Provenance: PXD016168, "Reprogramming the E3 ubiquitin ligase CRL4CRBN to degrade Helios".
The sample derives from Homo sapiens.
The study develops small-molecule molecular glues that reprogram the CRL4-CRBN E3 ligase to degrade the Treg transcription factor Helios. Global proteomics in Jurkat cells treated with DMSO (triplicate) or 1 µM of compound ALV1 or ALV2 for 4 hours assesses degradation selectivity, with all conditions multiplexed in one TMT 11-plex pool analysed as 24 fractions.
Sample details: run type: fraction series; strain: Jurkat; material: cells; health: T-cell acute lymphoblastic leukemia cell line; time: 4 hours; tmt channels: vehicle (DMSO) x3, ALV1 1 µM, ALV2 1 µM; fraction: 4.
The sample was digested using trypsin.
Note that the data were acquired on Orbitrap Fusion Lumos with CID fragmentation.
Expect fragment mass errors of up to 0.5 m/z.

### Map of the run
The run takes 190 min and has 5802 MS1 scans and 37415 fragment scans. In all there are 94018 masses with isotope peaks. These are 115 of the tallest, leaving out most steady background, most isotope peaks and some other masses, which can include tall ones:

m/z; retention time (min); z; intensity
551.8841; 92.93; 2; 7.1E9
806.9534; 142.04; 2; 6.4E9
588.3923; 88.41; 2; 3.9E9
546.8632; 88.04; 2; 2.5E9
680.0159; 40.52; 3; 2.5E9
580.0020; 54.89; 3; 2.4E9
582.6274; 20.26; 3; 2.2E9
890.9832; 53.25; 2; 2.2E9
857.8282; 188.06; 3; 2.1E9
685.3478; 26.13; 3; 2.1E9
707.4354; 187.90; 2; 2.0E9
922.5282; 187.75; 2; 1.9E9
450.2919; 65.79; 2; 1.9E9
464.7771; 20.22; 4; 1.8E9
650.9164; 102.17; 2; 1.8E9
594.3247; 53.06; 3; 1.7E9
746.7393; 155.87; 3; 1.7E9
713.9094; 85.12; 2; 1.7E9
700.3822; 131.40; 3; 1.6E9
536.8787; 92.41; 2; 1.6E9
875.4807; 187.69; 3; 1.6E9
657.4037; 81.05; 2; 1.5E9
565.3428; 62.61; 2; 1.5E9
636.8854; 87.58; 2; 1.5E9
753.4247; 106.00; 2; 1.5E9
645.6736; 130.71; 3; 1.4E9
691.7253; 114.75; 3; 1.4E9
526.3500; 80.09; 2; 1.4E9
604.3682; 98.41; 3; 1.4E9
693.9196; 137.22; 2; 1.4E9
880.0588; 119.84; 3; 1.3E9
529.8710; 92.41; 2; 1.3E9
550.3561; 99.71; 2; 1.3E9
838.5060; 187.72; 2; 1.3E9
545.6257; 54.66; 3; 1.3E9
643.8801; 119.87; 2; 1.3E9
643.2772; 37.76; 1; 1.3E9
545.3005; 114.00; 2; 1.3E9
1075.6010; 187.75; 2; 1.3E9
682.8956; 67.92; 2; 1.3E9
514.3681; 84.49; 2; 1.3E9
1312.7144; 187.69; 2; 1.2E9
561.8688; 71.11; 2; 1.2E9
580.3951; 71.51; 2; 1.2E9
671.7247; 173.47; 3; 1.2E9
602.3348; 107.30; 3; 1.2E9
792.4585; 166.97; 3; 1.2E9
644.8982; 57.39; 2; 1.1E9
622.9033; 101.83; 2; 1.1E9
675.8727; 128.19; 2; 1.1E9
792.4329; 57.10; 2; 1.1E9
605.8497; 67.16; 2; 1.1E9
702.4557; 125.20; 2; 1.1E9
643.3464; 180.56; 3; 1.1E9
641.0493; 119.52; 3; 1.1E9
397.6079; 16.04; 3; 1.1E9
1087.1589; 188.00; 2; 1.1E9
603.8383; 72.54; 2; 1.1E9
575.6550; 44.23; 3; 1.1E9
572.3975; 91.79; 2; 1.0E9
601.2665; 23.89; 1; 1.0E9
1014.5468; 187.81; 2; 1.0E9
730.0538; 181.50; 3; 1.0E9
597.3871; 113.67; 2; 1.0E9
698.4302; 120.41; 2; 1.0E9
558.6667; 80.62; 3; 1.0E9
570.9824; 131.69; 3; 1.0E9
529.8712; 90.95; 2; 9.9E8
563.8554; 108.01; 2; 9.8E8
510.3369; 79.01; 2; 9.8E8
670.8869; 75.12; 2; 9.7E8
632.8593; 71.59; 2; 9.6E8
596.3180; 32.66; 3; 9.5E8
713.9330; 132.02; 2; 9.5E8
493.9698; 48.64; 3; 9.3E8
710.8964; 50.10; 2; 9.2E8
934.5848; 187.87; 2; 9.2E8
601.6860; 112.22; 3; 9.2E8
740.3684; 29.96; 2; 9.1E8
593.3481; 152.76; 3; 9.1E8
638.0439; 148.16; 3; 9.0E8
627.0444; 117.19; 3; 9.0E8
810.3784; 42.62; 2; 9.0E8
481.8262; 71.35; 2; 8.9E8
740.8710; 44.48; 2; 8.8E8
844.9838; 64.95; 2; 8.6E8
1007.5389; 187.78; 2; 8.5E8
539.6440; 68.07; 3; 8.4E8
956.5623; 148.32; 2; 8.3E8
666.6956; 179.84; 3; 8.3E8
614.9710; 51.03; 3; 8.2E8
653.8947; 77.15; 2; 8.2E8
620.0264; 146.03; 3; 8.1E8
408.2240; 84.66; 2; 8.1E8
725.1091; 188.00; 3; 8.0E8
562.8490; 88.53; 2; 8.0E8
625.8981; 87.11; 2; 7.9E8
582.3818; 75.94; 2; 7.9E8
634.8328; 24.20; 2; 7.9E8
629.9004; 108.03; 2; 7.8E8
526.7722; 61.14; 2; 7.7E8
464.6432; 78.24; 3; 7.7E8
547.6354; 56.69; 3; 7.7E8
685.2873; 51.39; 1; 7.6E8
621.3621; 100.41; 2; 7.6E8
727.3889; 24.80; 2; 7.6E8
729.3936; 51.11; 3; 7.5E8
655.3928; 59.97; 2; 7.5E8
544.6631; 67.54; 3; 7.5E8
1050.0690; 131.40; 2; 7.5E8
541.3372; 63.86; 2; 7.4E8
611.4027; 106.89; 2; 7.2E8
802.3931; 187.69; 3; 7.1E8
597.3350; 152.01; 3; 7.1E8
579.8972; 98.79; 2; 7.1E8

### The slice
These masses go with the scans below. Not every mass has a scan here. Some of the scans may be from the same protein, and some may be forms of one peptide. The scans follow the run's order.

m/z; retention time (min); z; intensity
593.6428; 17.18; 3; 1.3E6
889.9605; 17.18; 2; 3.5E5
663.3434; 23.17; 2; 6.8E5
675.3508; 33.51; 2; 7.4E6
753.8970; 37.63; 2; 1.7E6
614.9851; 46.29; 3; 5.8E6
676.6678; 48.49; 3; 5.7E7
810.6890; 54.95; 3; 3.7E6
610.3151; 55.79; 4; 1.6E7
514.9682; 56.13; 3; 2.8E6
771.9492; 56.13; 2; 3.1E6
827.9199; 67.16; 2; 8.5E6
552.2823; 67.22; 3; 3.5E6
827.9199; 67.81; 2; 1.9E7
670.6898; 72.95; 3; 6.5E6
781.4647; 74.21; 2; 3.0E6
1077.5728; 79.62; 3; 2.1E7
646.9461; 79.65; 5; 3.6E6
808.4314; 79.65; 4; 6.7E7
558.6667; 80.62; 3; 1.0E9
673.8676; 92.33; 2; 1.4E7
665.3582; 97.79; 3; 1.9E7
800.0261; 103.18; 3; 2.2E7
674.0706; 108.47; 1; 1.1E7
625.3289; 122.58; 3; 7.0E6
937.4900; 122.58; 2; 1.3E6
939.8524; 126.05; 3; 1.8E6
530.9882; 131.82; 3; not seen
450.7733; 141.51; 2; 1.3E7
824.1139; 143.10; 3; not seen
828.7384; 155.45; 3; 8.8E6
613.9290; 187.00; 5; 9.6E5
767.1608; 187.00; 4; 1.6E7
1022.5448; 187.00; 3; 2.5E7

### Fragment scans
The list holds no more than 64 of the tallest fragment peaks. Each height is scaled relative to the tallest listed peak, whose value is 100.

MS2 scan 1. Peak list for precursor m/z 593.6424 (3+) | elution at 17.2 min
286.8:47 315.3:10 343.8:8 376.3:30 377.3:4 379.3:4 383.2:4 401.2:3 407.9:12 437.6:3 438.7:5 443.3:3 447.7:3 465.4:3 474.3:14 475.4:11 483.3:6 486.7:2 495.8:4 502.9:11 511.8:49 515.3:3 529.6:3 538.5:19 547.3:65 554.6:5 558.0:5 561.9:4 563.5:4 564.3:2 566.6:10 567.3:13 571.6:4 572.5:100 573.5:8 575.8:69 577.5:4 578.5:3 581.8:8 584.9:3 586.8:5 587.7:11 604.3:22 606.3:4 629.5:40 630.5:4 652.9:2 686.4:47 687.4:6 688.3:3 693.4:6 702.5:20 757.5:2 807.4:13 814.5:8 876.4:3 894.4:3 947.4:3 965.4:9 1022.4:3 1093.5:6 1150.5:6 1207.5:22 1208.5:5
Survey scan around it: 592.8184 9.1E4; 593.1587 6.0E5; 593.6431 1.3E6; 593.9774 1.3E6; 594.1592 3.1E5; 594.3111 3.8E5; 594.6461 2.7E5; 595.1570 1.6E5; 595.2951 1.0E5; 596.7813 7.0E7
First choice: (+229.16)-M(+15.99)NDSNSAGAGGPVK(+229.16), probability 99%
What each peak is: 286.8: y3^2+, 315.3: y4^2+, 343.8: y5^2+, 376.3: y1, 379.3: y6^2+, 407.9: y7^2+, 443.3: y8^2+, 474.3: b2-NH3 or b7-H2O^2+, 475.4: y2, 483.3: b7^2+, 502.9: b8-H2O^2+, 511.8: b8^2+, 538.5: b9-H2O^2+, 547.3: b9^2+, 572.5: y3, 573.5: y3 isotope, 575.8: b10^2+, 604.3: b11^2+, 606.3: b3, 629.5: y4, 630.5: y4 isotope, 686.4: y5, 687.4: y5 isotope, 702.5: b13^2+, 757.5: y6, 807.4: b5, 814.5: y7, 876.4: b6-H2O, 894.4: b6, 947.4: b7-H2O, 965.4: b7, 1022.4: b8, 1093.5: b9, 1150.5: b10, 1207.5: b11, 1208.5: b11 isotope

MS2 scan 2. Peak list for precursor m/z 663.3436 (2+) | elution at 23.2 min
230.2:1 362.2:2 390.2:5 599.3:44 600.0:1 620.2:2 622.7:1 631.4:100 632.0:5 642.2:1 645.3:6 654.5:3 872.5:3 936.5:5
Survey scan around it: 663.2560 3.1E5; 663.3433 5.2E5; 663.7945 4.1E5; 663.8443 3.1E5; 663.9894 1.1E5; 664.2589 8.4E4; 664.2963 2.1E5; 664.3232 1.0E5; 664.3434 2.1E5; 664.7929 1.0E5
First choice: (+229.16)-C(+57.02)PNM(+15.99)AMK(+229.16), probability 35%; (+229.16)-C(+57.02)PNMAM(+15.99)K(+229.16), probability 25%; something unlisted, probability 40%
What each peak is, taking the likeliest candidate: 362.2: a1, 390.2: b1, 654.5: p-H2O^2+, 936.5: y6

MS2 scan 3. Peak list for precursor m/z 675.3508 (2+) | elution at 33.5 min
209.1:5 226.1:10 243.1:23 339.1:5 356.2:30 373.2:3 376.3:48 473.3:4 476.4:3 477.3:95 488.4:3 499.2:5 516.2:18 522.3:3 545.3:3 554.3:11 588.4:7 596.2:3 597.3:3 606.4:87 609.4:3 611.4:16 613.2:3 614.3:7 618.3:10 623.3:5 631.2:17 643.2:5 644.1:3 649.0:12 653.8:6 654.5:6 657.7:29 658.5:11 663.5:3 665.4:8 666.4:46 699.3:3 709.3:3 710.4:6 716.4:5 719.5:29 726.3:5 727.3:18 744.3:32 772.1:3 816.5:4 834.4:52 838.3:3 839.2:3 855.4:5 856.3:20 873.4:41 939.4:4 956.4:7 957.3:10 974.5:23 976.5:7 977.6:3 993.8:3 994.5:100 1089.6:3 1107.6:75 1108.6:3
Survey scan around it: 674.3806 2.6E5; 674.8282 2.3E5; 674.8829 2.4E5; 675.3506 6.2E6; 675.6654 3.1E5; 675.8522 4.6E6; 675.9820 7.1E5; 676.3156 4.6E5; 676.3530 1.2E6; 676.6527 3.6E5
First choice: NQLC(+57.02)DLETK(+229.16), probability 99%
What each peak is: 226.1: b2-NH3, 243.1: b2, 339.1: b3-NH3, 356.2: b3, 376.3: y1, 477.3: y2, 499.2: b4-NH3, 516.2: b4, 554.3: y7^2+, 588.4: y3-H2O, 606.4: y3, 613.2: b5-H2O, 614.3: b5-NH3, 618.3: y8^2+, 631.2: b5, 666.4: p-H2O^2+, 716.4: a6, 719.5: y4, 726.3: b6-H2O, 727.3: b6-NH3, 744.3: b6, 816.5: y5-H2O, 834.4: y5, 855.4: b7-H2O, 856.3: b7-NH3, 873.4: b7, 956.4: b8-H2O, 957.3: b8-NH3, 974.5: b8, 976.5: y6-H2O, 994.5: y6, 1089.6: y7-H2O, 1107.6: y7, 1108.6: y7 isotope

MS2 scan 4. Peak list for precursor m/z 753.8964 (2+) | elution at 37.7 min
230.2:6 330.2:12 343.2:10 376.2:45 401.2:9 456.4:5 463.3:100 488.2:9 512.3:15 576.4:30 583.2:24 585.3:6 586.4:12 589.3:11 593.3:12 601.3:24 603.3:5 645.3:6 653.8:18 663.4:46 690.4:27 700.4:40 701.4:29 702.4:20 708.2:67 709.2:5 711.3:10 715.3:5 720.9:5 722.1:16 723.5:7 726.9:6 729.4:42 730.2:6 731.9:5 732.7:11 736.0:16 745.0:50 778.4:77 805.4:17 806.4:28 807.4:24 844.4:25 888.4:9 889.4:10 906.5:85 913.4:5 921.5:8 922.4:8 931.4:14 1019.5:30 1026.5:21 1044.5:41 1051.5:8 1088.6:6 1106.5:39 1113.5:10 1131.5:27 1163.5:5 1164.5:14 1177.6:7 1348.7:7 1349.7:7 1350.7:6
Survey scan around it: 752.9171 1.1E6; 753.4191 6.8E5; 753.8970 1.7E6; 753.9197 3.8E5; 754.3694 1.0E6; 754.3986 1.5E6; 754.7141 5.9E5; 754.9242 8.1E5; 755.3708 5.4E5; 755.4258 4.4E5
First choice: AEEASLQDSLSK(+229.16), probability 99%
What each peak is: 330.2: b3, 376.2: y1, 401.2: b4, 463.3: y2, 488.2: b5, 576.4: y3, 583.2: b6-H2O, 589.3: y9^2+, 601.3: b6, 645.3: y4-H2O, 653.8: y10^2+, 663.4: y4, 711.3: b7-H2O, 729.4: b7, 730.2: b7 isotope, 745.0: p-H2O^2+, 778.4: y5, 844.4: b8, 888.4: y6-H2O, 889.4: y6-NH3, 906.5: y6, 913.4: b9-H2O, 931.4: b9, 1019.5: y7, 1026.5: b10-H2O, 1044.5: b10, 1088.6: y8-H2O, 1106.5: y8, 1113.5: b11-H2O, 1131.5: b11, 1177.6: y9

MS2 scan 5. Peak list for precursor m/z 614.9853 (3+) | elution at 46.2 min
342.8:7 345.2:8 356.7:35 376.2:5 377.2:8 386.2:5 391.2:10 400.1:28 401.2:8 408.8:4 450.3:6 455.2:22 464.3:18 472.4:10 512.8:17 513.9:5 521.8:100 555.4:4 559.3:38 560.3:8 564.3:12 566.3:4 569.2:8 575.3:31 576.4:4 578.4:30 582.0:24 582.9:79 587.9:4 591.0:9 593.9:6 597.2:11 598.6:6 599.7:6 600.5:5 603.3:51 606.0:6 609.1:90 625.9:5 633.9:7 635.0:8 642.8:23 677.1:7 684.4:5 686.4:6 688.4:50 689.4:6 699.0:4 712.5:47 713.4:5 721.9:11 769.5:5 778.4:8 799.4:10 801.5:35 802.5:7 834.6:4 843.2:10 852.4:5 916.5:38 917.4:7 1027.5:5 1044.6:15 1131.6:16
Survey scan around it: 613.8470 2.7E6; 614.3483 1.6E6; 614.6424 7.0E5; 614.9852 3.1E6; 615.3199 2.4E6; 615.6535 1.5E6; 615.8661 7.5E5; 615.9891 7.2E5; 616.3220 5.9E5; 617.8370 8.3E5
First choice: (+229.16)-DTEHSQDLESALIR, probability 99%
What each peak is: 345.2: b1, 356.7: b4^2+, 400.1: b5^2+, 455.2: y4-NH3 or b6-H2O^2+, 464.3: b6^2+, 472.4: y4, 512.8: b7-H2O^2+, 521.8: b7^2+, 559.3: y5, 560.3: y5 isotope, 566.3: y10^2+, 575.3: b3, 576.4: b3 isotope, 578.4: b8^2+, 609.1: p-H2O^3+, 635.0: y11^2+, 642.8: b9^2+, 684.4: a4, 686.4: b10^2+, 688.4: y6, 689.4: y6 isotope, 721.9: b11^2+, 778.4: b12^2+, 799.4: b5, 801.5: y7, 802.5: y7 isotope, 916.5: y8, 917.4: y8 isotope, 1044.6: y9, 1131.6: y10

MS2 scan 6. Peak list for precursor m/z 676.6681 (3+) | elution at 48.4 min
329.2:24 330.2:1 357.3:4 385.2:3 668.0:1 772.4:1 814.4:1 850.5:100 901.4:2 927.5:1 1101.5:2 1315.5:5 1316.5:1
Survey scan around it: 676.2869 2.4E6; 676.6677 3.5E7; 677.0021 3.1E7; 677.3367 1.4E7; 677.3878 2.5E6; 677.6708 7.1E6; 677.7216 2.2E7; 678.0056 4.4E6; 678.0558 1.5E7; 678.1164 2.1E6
First choice: (+229.16)-YYSEEAEVDLRDPGR, probability 90%
What each peak is: 329.2: y3, 357.3: y6^2+, 772.4: b4, 850.5: b12^2+, 901.4: b5, 927.5: y8, 1101.5: b7, 1315.5: b9, 1316.5: b9 isotope

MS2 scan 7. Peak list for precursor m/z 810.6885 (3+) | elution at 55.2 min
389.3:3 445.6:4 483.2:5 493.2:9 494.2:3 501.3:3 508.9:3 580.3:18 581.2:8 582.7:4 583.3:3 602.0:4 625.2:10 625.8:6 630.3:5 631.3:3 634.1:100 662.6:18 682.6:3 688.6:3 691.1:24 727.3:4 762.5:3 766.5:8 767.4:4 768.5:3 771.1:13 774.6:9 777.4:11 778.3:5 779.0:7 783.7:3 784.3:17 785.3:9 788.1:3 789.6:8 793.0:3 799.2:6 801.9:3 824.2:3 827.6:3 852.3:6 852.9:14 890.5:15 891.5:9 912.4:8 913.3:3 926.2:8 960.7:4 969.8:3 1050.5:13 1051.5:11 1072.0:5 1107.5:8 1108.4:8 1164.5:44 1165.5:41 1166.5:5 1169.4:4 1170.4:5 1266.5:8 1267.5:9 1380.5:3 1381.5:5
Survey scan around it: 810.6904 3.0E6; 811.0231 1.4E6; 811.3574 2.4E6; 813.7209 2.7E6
First choice: (+229.16)-GDVEM(+15.99)LC(+57.02)GGPPC(+57.02)QGFSGM(+15.99)NR, probability 99%
What each peak is: 483.2: b3-H2O, 493.2: y4, 494.2: y4 isotope, 501.3: b3, 580.3: y5, 581.2: y5 isotope, 630.3: b4, 634.1: y11^2+, 662.6: y12^2+, 691.1: y13^2+, 727.3: y6, 771.1: y14^2+, 777.4: b5, 778.3: b5 isotope, 784.3: y7, 785.3: y7 isotope, 890.5: b6, 891.5: b6 isotope, 912.4: y8, 913.3: y8 isotope, 1050.5: b7, 1051.5: b7 isotope, 1107.5: b8, 1164.5: b9, 1165.5: b9 isotope, 1169.4: y10, 1266.5: y11, 1380.5: y13

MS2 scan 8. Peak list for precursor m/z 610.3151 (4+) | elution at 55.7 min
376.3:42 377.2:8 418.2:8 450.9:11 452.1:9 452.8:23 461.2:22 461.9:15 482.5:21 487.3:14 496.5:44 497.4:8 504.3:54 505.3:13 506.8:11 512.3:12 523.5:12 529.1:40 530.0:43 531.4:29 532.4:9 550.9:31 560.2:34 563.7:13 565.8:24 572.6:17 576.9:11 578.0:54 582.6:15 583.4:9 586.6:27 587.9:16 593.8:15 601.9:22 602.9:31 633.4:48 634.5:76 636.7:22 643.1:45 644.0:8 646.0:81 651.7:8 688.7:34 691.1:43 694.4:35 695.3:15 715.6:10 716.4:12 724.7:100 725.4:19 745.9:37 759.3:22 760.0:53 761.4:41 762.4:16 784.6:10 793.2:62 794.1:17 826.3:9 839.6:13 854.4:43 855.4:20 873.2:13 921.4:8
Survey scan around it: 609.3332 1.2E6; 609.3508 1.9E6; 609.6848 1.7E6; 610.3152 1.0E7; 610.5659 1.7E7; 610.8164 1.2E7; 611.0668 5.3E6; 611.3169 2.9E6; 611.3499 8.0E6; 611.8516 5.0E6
First choice: (+229.16)-STLYC(+57.02)HYLLHC(+57.02)QEQK(+229.16), probability 99%
What each peak is: 376.3: y1, 377.2: y1 isotope, 418.2: b2, 496.5: b6^2+, 504.3: y2, 505.3: y2 isotope, 529.1: y10^3+, 531.4: b3, 532.4: b3 isotope, 560.2: b11^3+, 578.0: b7^2+, 602.9: b12^3+, 633.4: y3, 634.5: b8^2+, 643.1: y8^2+, 646.0: b13^3+, 691.1: b9^2+, 694.4: b4, 695.3: b4 isotope, 724.7: y9^2+, 759.3: b10^2+, 761.4: y4, 762.4: y4 isotope, 793.2: y10^2+, 839.6: b11^2+, 854.4: b5, 855.4: b5 isotope, 921.4: y5

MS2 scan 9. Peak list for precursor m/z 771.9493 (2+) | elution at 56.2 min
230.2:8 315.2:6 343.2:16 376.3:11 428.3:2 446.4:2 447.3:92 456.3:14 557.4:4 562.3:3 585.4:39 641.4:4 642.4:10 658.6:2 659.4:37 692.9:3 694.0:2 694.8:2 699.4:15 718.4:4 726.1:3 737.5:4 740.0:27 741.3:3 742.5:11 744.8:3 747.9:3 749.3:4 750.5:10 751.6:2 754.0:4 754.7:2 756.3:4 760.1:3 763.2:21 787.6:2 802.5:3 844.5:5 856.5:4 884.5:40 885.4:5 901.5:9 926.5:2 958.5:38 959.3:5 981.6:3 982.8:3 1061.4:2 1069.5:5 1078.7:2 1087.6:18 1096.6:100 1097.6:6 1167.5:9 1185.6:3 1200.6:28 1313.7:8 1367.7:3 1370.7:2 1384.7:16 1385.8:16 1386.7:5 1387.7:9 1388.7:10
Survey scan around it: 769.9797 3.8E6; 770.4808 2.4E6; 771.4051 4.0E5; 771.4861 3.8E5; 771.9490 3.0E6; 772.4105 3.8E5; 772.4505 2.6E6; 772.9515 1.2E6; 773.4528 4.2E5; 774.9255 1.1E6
First choice: (+229.16)-LLEGGANPDAK(+229.16), probability 99%
What each peak is: 315.2: a1, 343.2: b1, 376.3: y1, 428.3: a2, 447.3: y2, 456.3: b2, 557.4: a3, 562.3: y3, 585.4: b3, 641.4: y4-H2O, 642.4: b4, 659.4: y4, 699.4: b5, 742.5: a6, 756.3: y5-NH3, 763.2: p-H2O^2+, 844.5: y6, 856.5: a7, 884.5: b7, 885.4: b7 isotope, 901.5: y7, 958.5: y8, 959.3: y8 isotope, 981.6: b8, 1069.5: y9-H2O, 1078.7: b9-H2O, 1087.6: y9, 1096.6: b9, 1097.6: b9 isotope, 1167.5: b10, 1200.6: y10

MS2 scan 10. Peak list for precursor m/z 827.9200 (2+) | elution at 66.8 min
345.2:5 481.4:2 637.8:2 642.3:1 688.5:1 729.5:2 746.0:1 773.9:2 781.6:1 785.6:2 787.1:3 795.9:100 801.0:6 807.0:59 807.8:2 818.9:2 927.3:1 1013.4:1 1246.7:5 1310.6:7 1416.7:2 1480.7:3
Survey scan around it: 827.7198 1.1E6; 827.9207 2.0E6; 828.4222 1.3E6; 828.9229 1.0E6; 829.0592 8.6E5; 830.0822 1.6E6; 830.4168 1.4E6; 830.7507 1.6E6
First choice: (+229.16)-DPTVSQTFM(+15.99)LDR, probability 90%
What each peak is: 345.2: b1, 642.3: b4, 818.9: p-H2O^2+, 1013.4: y8, 1310.6: y11, 1480.7: b11

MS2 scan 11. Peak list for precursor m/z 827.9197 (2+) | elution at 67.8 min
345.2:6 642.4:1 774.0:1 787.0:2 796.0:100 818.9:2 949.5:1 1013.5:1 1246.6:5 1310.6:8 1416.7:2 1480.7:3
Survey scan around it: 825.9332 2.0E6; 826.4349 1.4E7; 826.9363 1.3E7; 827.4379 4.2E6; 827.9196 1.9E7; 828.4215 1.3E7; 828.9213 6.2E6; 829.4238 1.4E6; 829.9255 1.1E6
Same precursor as scan 10. The peaks in common include scan 10's b1, b4, b11, y8 and y11.
First choice: (+229.16)-DPTVSQTFM(+15.99)LDR, probability 90%
What each peak is: 345.2: b1, 642.4: b4, 1013.5: y8, 1310.6: y11, 1480.7: b11

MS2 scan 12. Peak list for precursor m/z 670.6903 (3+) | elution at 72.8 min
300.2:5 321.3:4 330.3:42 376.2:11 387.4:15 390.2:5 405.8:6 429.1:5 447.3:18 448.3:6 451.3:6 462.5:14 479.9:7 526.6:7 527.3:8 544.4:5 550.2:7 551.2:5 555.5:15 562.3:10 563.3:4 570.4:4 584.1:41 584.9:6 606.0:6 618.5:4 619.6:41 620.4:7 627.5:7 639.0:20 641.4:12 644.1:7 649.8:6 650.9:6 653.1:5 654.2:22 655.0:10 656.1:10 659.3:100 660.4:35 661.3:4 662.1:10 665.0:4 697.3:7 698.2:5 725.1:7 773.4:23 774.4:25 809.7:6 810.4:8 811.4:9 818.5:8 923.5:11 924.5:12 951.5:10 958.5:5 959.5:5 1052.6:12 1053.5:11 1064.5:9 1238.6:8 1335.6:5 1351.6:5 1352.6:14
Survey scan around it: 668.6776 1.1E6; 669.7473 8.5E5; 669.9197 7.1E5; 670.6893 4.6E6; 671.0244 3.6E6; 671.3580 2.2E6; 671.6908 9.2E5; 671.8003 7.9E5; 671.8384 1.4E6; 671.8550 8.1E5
Compared with scan 9, this peptide measures about 467.17 Da heavier. Shared peaks include scan 9's y1, y2, y3, y4 and y8. Moved by the same mass: that scan's b1 to 810.4 (b7 here), b2 to 923.5 (b8 here), b3 to 1052.6 (b9 here), b7 to 1351.6 (b13 here).
First choice: HEIAVM(+15.99)LLEGGANPDAK(+229.16), probability 99%
What each peak is: 330.3: y4^2+, 376.2: y1, 387.4: y5^2+, 405.8: b7^2+, 447.3: y2, 448.3: y2 isotope, 462.5: b8^2+, 479.9: y8^2+, 550.2: b5, 555.5: b10^2+, 562.3: y3, 563.3: y3 isotope, 584.1: b11^2+, 619.6: b12^2+, 641.4: y4-H2O, 659.3: y4, 660.4: y4 isotope, 697.3: b6, 773.4: y5, 810.4: b7, 923.5: b8, 958.5: y8, 1052.6: b9, 1351.6: b13

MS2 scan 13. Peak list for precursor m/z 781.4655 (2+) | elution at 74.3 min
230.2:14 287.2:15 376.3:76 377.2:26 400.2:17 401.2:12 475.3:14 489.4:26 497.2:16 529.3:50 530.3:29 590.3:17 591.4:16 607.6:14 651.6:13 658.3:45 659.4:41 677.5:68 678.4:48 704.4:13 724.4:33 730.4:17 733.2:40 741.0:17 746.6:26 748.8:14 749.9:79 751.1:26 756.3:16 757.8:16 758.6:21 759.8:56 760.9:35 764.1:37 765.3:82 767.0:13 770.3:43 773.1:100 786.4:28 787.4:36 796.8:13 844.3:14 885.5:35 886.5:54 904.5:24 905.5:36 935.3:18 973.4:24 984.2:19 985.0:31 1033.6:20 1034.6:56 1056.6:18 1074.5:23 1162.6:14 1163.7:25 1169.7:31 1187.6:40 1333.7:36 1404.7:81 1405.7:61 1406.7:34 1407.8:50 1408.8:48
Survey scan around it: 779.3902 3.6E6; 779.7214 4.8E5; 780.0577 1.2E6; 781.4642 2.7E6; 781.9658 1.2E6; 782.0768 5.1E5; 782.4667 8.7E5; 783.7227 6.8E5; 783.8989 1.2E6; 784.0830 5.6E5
First choice: (+229.16)-GLEEQVSTLK(+229.16), probability 99%
What each peak is: 287.2: b1, 376.3: y1, 377.2: y1 isotope, 400.2: b2, 489.4: y2, 529.3: b3, 590.3: y3, 658.3: b4, 677.5: y4, 786.4: b5, 885.5: b6, 904.5: y6, 1033.6: y7, 1056.6: b8-NH3, 1162.6: y8

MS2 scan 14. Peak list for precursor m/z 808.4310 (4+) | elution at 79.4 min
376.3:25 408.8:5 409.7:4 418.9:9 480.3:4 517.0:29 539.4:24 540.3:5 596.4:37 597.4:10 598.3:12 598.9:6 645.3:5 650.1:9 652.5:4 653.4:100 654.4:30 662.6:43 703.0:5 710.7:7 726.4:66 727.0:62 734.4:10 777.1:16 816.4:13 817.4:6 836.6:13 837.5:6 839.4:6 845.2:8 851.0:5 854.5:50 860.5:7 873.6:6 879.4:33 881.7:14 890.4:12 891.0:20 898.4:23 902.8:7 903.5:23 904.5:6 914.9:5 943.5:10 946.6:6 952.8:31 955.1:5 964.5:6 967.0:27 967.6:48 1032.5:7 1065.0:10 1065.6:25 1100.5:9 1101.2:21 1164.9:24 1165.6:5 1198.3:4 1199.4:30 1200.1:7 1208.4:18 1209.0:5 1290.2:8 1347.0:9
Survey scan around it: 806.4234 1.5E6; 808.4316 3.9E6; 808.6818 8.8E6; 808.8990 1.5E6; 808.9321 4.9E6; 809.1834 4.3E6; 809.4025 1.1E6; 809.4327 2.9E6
First choice: (+229.16)-HIPTSAPVYQQPQQQPVAQSYGGYK(+229.16), probability 99%
What each peak is: 376.3: y1, 408.8: y5^2+, 418.9: b6^2+, 480.3: b2, 517.0: b8^2+, 539.4: y2, 540.3: y2 isotope, 596.4: y3, 597.4: y3 isotope, 598.3: b9^2+, 650.1: y10^2+, 653.4: y4, 654.4: y4 isotope, 662.6: b10^2+, 726.4: b11^2+, 816.4: y5, 817.4: y5 isotope, 836.6: b6, 837.5: b6 isotope, 881.7: y14-H2O^2+, 890.4: y14^2+, 903.5: y6, 904.5: y6 isotope, 967.0: b15^2+, 1032.5: b8, 1065.0: b17^2+, 1100.5: b18^2+ or y17^2+, 1164.9: b19^2+, 1198.3: y19^2+, 1199.4: b20-H2O^2+, 1208.4: b20^2+, 1347.0: b23^2+

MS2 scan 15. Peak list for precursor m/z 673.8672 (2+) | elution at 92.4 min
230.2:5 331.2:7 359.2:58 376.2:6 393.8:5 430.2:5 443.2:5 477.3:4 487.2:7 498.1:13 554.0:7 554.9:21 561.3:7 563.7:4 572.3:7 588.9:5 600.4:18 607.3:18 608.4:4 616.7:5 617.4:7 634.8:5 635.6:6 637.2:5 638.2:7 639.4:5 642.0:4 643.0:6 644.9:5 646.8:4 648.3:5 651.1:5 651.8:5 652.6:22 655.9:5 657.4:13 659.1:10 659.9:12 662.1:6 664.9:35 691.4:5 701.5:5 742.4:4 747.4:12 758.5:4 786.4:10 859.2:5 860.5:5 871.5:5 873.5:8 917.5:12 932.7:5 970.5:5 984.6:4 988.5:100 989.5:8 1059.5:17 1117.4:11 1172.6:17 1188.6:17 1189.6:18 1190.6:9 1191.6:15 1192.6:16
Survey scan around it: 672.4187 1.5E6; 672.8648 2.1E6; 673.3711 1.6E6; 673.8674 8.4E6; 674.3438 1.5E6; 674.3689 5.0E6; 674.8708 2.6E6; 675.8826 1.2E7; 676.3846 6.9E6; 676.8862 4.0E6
First choice: (+229.16)-EAGLWSDALR, probability 99%
What each peak is: 331.2: a1, 359.2: b1 or y3, 430.2: b2, 487.2: b3, 561.3: y5, 572.3: a4, 600.4: b4, 664.9: p-H2O^2+, 747.4: y6, 786.4: b5, 860.5: y7, 873.5: b6, 917.5: y8, 988.5: y9, 989.5: y9 isotope, 1059.5: b8, 1172.6: b9

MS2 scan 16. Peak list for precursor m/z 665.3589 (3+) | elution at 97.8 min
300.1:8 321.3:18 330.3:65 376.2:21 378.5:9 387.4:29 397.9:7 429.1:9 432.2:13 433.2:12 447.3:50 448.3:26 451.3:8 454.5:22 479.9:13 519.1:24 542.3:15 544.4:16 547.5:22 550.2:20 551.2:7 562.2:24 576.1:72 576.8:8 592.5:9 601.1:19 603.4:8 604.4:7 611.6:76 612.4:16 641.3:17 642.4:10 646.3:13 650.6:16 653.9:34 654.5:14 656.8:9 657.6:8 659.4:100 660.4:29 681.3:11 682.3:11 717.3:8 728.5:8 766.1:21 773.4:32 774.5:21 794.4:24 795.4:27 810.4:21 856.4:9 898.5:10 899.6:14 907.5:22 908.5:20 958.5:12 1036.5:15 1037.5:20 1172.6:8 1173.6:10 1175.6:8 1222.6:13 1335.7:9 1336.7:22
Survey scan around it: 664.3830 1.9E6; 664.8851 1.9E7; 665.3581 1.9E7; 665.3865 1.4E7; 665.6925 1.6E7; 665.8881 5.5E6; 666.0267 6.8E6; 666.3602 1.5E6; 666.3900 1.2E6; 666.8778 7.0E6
Relative to scan 12, the neutral mass is about 15.99 Da lighter. Shared peaks include scan 12's y2, y3, y4, y4^2+, y5, y5^2+, y8 and y8^2+. Shifted by that mass, divided by the ion's charge: scan 12's b6 to 681.3, b7 to 794.4, b7^2+ to 397.9, b8 to 907.5, b8^2+ to 454.5.
First choice: HEIAVMLLEGGANPDAK(+229.16), probability 99%
What each peak is: 330.3: y4^2+, 376.2: y1, 387.4: y5^2+, 397.9: b7^2+, 447.3: y2, 451.3: y7^2+ or b4, 454.5: b8^2+, 479.9: y8^2+, 519.1: b9^2+, 544.4: y9^2+, 547.5: b10^2+, 550.2: b5, 551.2: b5 isotope, 562.2: y3, 576.1: b11^2+, 601.1: y10^2+, 611.6: b12^2+, 641.3: y4-H2O, 659.4: y4, 660.4: y4 isotope, 681.3: b6, 717.3: b14^2+, 773.4: y5, 794.4: b7, 907.5: b8, 958.5: y8, 1036.5: b9, 1335.7: b13

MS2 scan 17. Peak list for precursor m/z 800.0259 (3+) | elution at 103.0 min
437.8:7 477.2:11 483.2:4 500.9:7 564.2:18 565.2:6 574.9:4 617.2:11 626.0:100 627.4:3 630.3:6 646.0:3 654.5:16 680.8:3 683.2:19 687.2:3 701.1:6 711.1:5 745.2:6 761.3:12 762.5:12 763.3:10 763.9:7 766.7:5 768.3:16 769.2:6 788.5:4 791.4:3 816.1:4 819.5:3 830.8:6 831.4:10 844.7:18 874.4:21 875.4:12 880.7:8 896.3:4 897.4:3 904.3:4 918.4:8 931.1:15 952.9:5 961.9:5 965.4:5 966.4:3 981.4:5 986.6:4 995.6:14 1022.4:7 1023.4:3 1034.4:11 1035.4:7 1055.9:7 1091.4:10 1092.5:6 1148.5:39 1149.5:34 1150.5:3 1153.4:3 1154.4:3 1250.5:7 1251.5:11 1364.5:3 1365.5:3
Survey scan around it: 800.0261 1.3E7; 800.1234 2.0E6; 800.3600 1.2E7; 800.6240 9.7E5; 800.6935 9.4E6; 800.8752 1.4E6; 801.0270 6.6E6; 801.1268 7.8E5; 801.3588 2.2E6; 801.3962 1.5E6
First choice: (+229.16)-GDVEMLC(+57.02)GGPPC(+57.02)QGFSGMNR, probability 99%
What each peak is: 477.2: y4, 564.2: y5, 565.2: y5 isotope, 617.2: y11-NH3^2+ or y11-H2O^2+, 626.0: y11^2+, 630.3: b4, 654.5: y12^2+, 683.2: y13^2+, 761.3: b5, 768.3: y7, 769.2: y7 isotope, 819.5: y15^2+, 844.7: b14^2+, 874.4: b6, 875.4: b6 isotope, 896.3: y8, 1034.4: b7, 1035.4: b7 isotope, 1091.4: b8, 1092.5: b8 isotope, 1148.5: b9, 1149.5: b9 isotope, 1153.4: y10, 1250.5: y11, 1364.5: y13, 1365.5: y13 isotope

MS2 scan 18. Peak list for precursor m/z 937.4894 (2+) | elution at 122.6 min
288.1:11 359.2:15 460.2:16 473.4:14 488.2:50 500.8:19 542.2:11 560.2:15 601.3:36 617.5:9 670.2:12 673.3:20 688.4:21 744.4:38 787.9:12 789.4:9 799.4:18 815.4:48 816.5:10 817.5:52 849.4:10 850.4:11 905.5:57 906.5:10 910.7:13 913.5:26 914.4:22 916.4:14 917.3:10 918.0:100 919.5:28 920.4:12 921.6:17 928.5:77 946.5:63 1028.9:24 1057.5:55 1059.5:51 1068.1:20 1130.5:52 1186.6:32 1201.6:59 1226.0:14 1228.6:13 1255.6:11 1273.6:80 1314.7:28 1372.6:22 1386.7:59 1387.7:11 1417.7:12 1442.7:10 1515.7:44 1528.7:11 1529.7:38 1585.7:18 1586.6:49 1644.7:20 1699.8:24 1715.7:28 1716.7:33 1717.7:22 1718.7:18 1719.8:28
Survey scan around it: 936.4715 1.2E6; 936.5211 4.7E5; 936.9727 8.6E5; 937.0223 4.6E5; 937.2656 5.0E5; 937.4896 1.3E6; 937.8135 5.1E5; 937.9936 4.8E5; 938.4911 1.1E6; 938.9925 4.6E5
First choice: (+229.16)-EELSEEIAALQQER, probability 99%
What each peak is: 359.2: b1, 460.2: a2, 488.2: b2, 542.2: y4-H2O, 560.2: y4, 601.3: b3, 670.2: b4-H2O, 673.3: y5, 688.4: b4, 744.4: y6, 789.4: a5, 799.4: b5-H2O, 815.4: y7, 816.5: y7 isotope, 817.5: b5, 946.5: b6, 1057.5: y9, 1059.5: b7, 1130.5: b8, 1186.6: y10, 1201.6: b9, 1255.6: y11-H2O, 1273.6: y11, 1314.7: b10, 1386.7: y12, 1387.7: y12 isotope, 1442.7: b11, 1515.7: y13, 1699.8: b13

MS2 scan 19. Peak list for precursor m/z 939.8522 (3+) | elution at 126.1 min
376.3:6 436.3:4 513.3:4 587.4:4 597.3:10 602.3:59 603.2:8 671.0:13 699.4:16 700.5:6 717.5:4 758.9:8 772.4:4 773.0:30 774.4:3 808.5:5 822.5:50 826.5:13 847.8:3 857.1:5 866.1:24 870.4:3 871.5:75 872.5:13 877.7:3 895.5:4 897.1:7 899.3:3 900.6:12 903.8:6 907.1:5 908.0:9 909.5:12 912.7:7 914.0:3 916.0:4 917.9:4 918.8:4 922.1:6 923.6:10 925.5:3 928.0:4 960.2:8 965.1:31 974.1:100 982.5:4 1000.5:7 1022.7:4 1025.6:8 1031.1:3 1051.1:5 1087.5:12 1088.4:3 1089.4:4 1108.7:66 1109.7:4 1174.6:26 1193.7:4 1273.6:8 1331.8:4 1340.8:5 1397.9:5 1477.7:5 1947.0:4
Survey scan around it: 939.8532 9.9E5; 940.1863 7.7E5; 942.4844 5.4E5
First choice: (+229.16)-K(+229.16)LPNNPAFGFVSSEPGDPEK(+229.16), probability 99%
What each peak is: 376.3: y1, 436.3: y6^2+, 513.3: b5^2+, 587.4: b1, 597.3: b7^2+, 602.3: y3, 603.2: y3 isotope, 671.0: b8^2+, 699.4: b9^2+ or y4-H2O, 717.5: y4, 773.0: b10^2+, 774.4: y5, 822.5: b11^2+, 857.1: b12-H2O^2+, 866.1: b12^2+, 871.5: y6, 872.5: y6 isotope, 897.1: y15^2+, 900.6: b13-H2O^2+, 909.5: b13^2+, 965.1: b14-H2O^2+, 974.1: b14^2+, 982.5: y7-H2O, 1000.5: y7, 1022.7: b15^2+, 1025.6: b5, 1087.5: y8, 1088.4: y8 isotope, 1108.7: b17^2+, 1174.6: y9, 1193.7: b7, 1273.6: y10, 1340.8: b8, 1397.9: b9, 1477.7: y12, 1947.0: b14

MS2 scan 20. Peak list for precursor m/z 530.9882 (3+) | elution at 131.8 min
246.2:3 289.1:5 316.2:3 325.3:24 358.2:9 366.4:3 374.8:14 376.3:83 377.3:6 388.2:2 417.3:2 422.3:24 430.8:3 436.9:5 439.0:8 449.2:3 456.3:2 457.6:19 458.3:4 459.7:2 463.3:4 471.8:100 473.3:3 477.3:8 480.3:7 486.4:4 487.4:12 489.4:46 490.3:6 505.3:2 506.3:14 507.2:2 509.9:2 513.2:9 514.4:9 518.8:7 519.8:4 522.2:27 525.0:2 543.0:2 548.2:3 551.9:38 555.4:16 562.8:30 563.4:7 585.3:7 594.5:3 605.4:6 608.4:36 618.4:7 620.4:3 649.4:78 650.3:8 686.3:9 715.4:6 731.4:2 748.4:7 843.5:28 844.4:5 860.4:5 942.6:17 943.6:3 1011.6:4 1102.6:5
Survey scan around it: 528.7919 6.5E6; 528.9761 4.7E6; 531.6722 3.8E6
First choice: (+229.16)-LLVC(+57.02)QVC(+57.02)IK(+229.16), probability 99%
What each peak is: 325.3: y3^2+, 358.2: b4^2+ or y1-H2O, 374.8: y4^2+, 376.3: y1, 377.3: y1 isotope, 422.3: b5^2+, 439.0: y5^2+, 456.3: b2, 471.8: b6^2+, 489.4: y2, 490.3: y2 isotope, 518.8: y6^2+, 551.9: b7^2+, 555.4: b3, 608.4: b8^2+, 649.4: y3, 650.3: y3 isotope, 715.4: b4, 731.4: y4-NH3, 748.4: y4, 843.5: b5, 844.4: b5 isotope, 942.6: b6, 943.6: b6 isotope, 1102.6: b7

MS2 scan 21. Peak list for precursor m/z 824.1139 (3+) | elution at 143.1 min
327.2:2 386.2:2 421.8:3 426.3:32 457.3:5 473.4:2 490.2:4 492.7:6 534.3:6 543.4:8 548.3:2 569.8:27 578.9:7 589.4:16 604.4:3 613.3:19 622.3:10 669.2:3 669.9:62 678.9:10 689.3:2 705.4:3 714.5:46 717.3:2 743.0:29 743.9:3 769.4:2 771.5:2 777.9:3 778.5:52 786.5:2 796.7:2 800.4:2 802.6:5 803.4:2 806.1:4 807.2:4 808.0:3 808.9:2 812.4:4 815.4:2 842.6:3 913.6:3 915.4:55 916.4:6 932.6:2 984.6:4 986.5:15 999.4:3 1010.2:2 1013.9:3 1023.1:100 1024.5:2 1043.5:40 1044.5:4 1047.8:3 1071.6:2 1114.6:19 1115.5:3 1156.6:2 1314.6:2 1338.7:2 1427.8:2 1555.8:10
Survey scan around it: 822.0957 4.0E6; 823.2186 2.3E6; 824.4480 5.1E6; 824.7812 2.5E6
First choice: (+229.16)-GTVAAAAAAATASIAGAPTQYPPGR, probability 99%
What each peak is: 426.3: y4, 543.4: b11^2+, 569.8: b12-H2O^2+, 578.9: b12^2+, 589.4: y5, 613.3: b13-H2O^2+, 622.3: b13^2+, 669.9: b14-H2O^2+, 678.9: b14^2+, 705.4: b15-H2O^2+, 714.5: b15^2+, 717.3: y6, 743.0: b16^2+, 769.4: b17-H2O^2+, 771.5: b7, 778.5: b17^2+, 815.4: y17^2+, 842.6: b8, 913.6: b9, 915.4: y8, 916.4: y8 isotope, 932.6: b20-H2O^2+, 984.6: b10, 986.5: y9, 1023.1: b21^2+, 1043.5: y10, 1044.5: y10 isotope, 1071.6: b22^2+, 1114.6: y11, 1115.5: y11 isotope, 1156.6: b12, 1314.6: y13, 1338.7: b14-H2O, 1427.8: b15, 1555.8: b17

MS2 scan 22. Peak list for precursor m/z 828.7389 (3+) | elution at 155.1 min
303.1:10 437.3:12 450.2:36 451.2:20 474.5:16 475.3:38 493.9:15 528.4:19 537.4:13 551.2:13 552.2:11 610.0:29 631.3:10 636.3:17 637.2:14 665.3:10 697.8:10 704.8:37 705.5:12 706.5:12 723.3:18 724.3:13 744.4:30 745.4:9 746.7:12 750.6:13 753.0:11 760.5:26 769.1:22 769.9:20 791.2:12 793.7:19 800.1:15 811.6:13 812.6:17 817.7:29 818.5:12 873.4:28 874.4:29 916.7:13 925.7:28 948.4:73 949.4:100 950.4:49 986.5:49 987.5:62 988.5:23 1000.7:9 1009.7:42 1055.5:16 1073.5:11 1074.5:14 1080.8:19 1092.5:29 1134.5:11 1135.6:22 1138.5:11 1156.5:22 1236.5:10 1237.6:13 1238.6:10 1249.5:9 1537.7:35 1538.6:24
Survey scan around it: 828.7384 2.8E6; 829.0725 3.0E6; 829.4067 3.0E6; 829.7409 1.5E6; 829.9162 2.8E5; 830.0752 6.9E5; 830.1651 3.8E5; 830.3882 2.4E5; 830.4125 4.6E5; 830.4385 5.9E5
First choice: (+229.16)-N(+0.98)GASALEISYNGEPQSWFQR, probability 95%
What each peak is: 303.1: y2, 450.2: y3, 493.9: b8^2+, 537.4: b9^2+, 610.0: b10-H2O^2+, 631.3: b5, 636.3: y4, 704.8: b12^2+, 723.3: y5, 744.4: b6, 745.4: b6 isotope, 769.1: b13^2+, 873.4: b7, 948.4: y7, 986.5: b8, 1055.5: b9-H2O, 1073.5: b9, 1134.5: y9, 1236.5: b10

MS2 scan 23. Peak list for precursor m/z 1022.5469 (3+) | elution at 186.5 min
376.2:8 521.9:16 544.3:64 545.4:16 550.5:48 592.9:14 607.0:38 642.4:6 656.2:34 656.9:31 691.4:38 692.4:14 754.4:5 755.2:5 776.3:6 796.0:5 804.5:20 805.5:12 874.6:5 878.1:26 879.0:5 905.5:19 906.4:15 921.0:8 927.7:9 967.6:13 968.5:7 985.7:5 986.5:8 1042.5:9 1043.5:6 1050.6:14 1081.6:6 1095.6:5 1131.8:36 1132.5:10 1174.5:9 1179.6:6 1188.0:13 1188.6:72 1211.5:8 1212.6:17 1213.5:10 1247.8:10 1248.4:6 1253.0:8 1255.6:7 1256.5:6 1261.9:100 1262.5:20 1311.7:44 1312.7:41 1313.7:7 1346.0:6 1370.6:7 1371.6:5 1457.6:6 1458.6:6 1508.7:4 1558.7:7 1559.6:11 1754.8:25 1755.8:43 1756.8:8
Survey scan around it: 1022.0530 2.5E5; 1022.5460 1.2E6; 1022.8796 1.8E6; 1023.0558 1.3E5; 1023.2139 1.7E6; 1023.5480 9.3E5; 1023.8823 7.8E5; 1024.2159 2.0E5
First choice: (+229.16)-QFASLEHGIVPVTSDC(+57.02)QYLFPAK(+229.16), probability 99%
What each peak is: 376.2: y1, 521.9: b7^2+, 544.3: y3, 545.4: y3 isotope, 550.5: b8^2+, 607.0: b9^2+, 656.2: b10^2+, 691.4: y4, 692.4: y4 isotope, 754.4: b12^2+, 776.3: b5, 804.5: y5, 805.5: y5 isotope, 878.1: y13^2+, 905.5: b6, 927.7: y14^2+, 967.6: y6, 968.5: y6 isotope, 1042.5: b7, 1043.5: b7 isotope, 1095.6: y7, 1131.8: b18^2+, 1188.0: b19^2+, 1212.6: b9, 1213.5: b9 isotope, 1255.6: y8, 1256.5: y8 isotope, 1261.9: b20^2+, 1311.7: b10, 1312.7: b10 isotope, 1370.6: y9, 1371.6: y9 isotope, 1457.6: y10, 1458.6: y10 isotope, 1558.7: y11, 1754.8: y13

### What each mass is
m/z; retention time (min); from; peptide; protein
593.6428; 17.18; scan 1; (+229.16)-M(+15.99)NDSNSAGAGGPVK(+229.16); RAB8B
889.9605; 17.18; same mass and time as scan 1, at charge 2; (+229.16)-M(+15.99)NDSNSAGAGGPVK(+229.16); RAB8B
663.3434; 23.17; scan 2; (+229.16)-C(+57.02)PNM(+15.99)AMK(+229.16) (only a guess); DNMT1, if the peptide is right
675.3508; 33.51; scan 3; NQLC(+57.02)DLETK(+229.16); DNMT1
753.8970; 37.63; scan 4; AEEASLQDSLSK(+229.16); CROCC (or a close relative)
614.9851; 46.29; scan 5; (+229.16)-DTEHSQDLESALIR; CROCC
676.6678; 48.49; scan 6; (+229.16)-YYSEEAEVDLRDPGR; THOC5
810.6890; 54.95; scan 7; (+229.16)-GDVEM(+15.99)LC(+57.02)GGPPC(+57.02)QGFSGM(+15.99)NR; DNMT1
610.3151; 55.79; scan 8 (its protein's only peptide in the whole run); (+229.16)-STLYC(+57.02)HYLLHC(+57.02)QEQK(+229.16); RFX1 (rests on one peptide)
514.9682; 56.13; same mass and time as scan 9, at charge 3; (+229.16)-LLEGGANPDAK(+229.16); PSMD10
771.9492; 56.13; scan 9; (+229.16)-LLEGGANPDAK(+229.16); PSMD10
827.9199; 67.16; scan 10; (+229.16)-DPTVSQTFM(+15.99)LDR; GTF3C4
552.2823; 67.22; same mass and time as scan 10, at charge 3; (+229.16)-DPTVSQTFM(+15.99)LDR; GTF3C4
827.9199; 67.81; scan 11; (+229.16)-DPTVSQTFM(+15.99)LDR; GTF3C4
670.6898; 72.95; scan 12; HEIAVM(+15.99)LLEGGANPDAK(+229.16); PSMD10
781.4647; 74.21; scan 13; (+229.16)-GLEEQVSTLK(+229.16); CROCC
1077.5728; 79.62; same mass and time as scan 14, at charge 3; (+229.16)-HIPTSAPVYQQPQQQPVAQSYGGYK(+229.16); LASP1
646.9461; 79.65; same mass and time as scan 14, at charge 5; (+229.16)-HIPTSAPVYQQPQQQPVAQSYGGYK(+229.16); LASP1
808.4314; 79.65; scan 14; (+229.16)-HIPTSAPVYQQPQQQPVAQSYGGYK(+229.16); LASP1
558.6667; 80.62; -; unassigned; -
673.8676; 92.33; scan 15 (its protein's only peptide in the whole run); (+229.16)-EAGLWSDALR; IFT172 (rests on one peptide)
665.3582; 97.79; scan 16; HEIAVMLLEGGANPDAK(+229.16); PSMD10
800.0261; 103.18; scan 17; (+229.16)-GDVEMLC(+57.02)GGPPC(+57.02)QGFSGMNR; DNMT1
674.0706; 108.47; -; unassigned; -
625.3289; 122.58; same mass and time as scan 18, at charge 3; (+229.16)-EELSEEIAALQQER; CROCC
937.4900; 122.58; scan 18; (+229.16)-EELSEEIAALQQER; CROCC
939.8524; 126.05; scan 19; (+229.16)-K(+229.16)LPNNPAFGFVSSEPGDPEK(+229.16); MTCL2
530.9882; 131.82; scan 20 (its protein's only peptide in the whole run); (+229.16)-LLVC(+57.02)QVC(+57.02)IK(+229.16); PDE3B (rests on one peptide)
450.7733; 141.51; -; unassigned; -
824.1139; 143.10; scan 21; (+229.16)-GTVAAAAAAATASIAGAPTQYPPGR; SNRPB
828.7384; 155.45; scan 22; (+229.16)-N(+0.98)GASALEISYNGEPQSWFQR; DNMT1
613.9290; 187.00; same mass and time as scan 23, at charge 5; (+229.16)-QFASLEHGIVPVTSDC(+57.02)QYLFPAK(+229.16); THOC5
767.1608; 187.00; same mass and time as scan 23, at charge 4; (+229.16)-QFASLEHGIVPVTSDC(+57.02)QYLFPAK(+229.16); THOC5
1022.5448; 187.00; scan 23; (+229.16)-QFASLEHGIVPVTSDC(+57.02)QYLFPAK(+229.16); THOC5

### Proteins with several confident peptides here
- Scans 3, 7, 17 and 22: 3 peptides of DNA (cytosine-5)-methyltransferase 1 (DNMT1, P26358). These scans cover residues 59-67, 1215-1234 and 1379-1398 of its 1616 residues. Scan 2 may belong here too.
- Scans 4, 5, 13 and 18: 4 peptides of Rootletin (CROCC, Q5TZA2). These scans cover residues 208-221, 729-740, 1036-1049 and 1985-1994 of its 2017 residues. 1 of the peptides could also come from a close relative.
- Scans 6 and 23: 2 peptides of THO complex subunit 5 (THOC5, Q13769). These scans cover residues 36-50 and 492-514 of its 683 residues.
- Scans 9, 12 and 16: 2 peptides of 26S proteasome non-ATPase regulatory subunit 10 (PSMD10, O75832). These scans cover residues 119-135 of its 226 residues.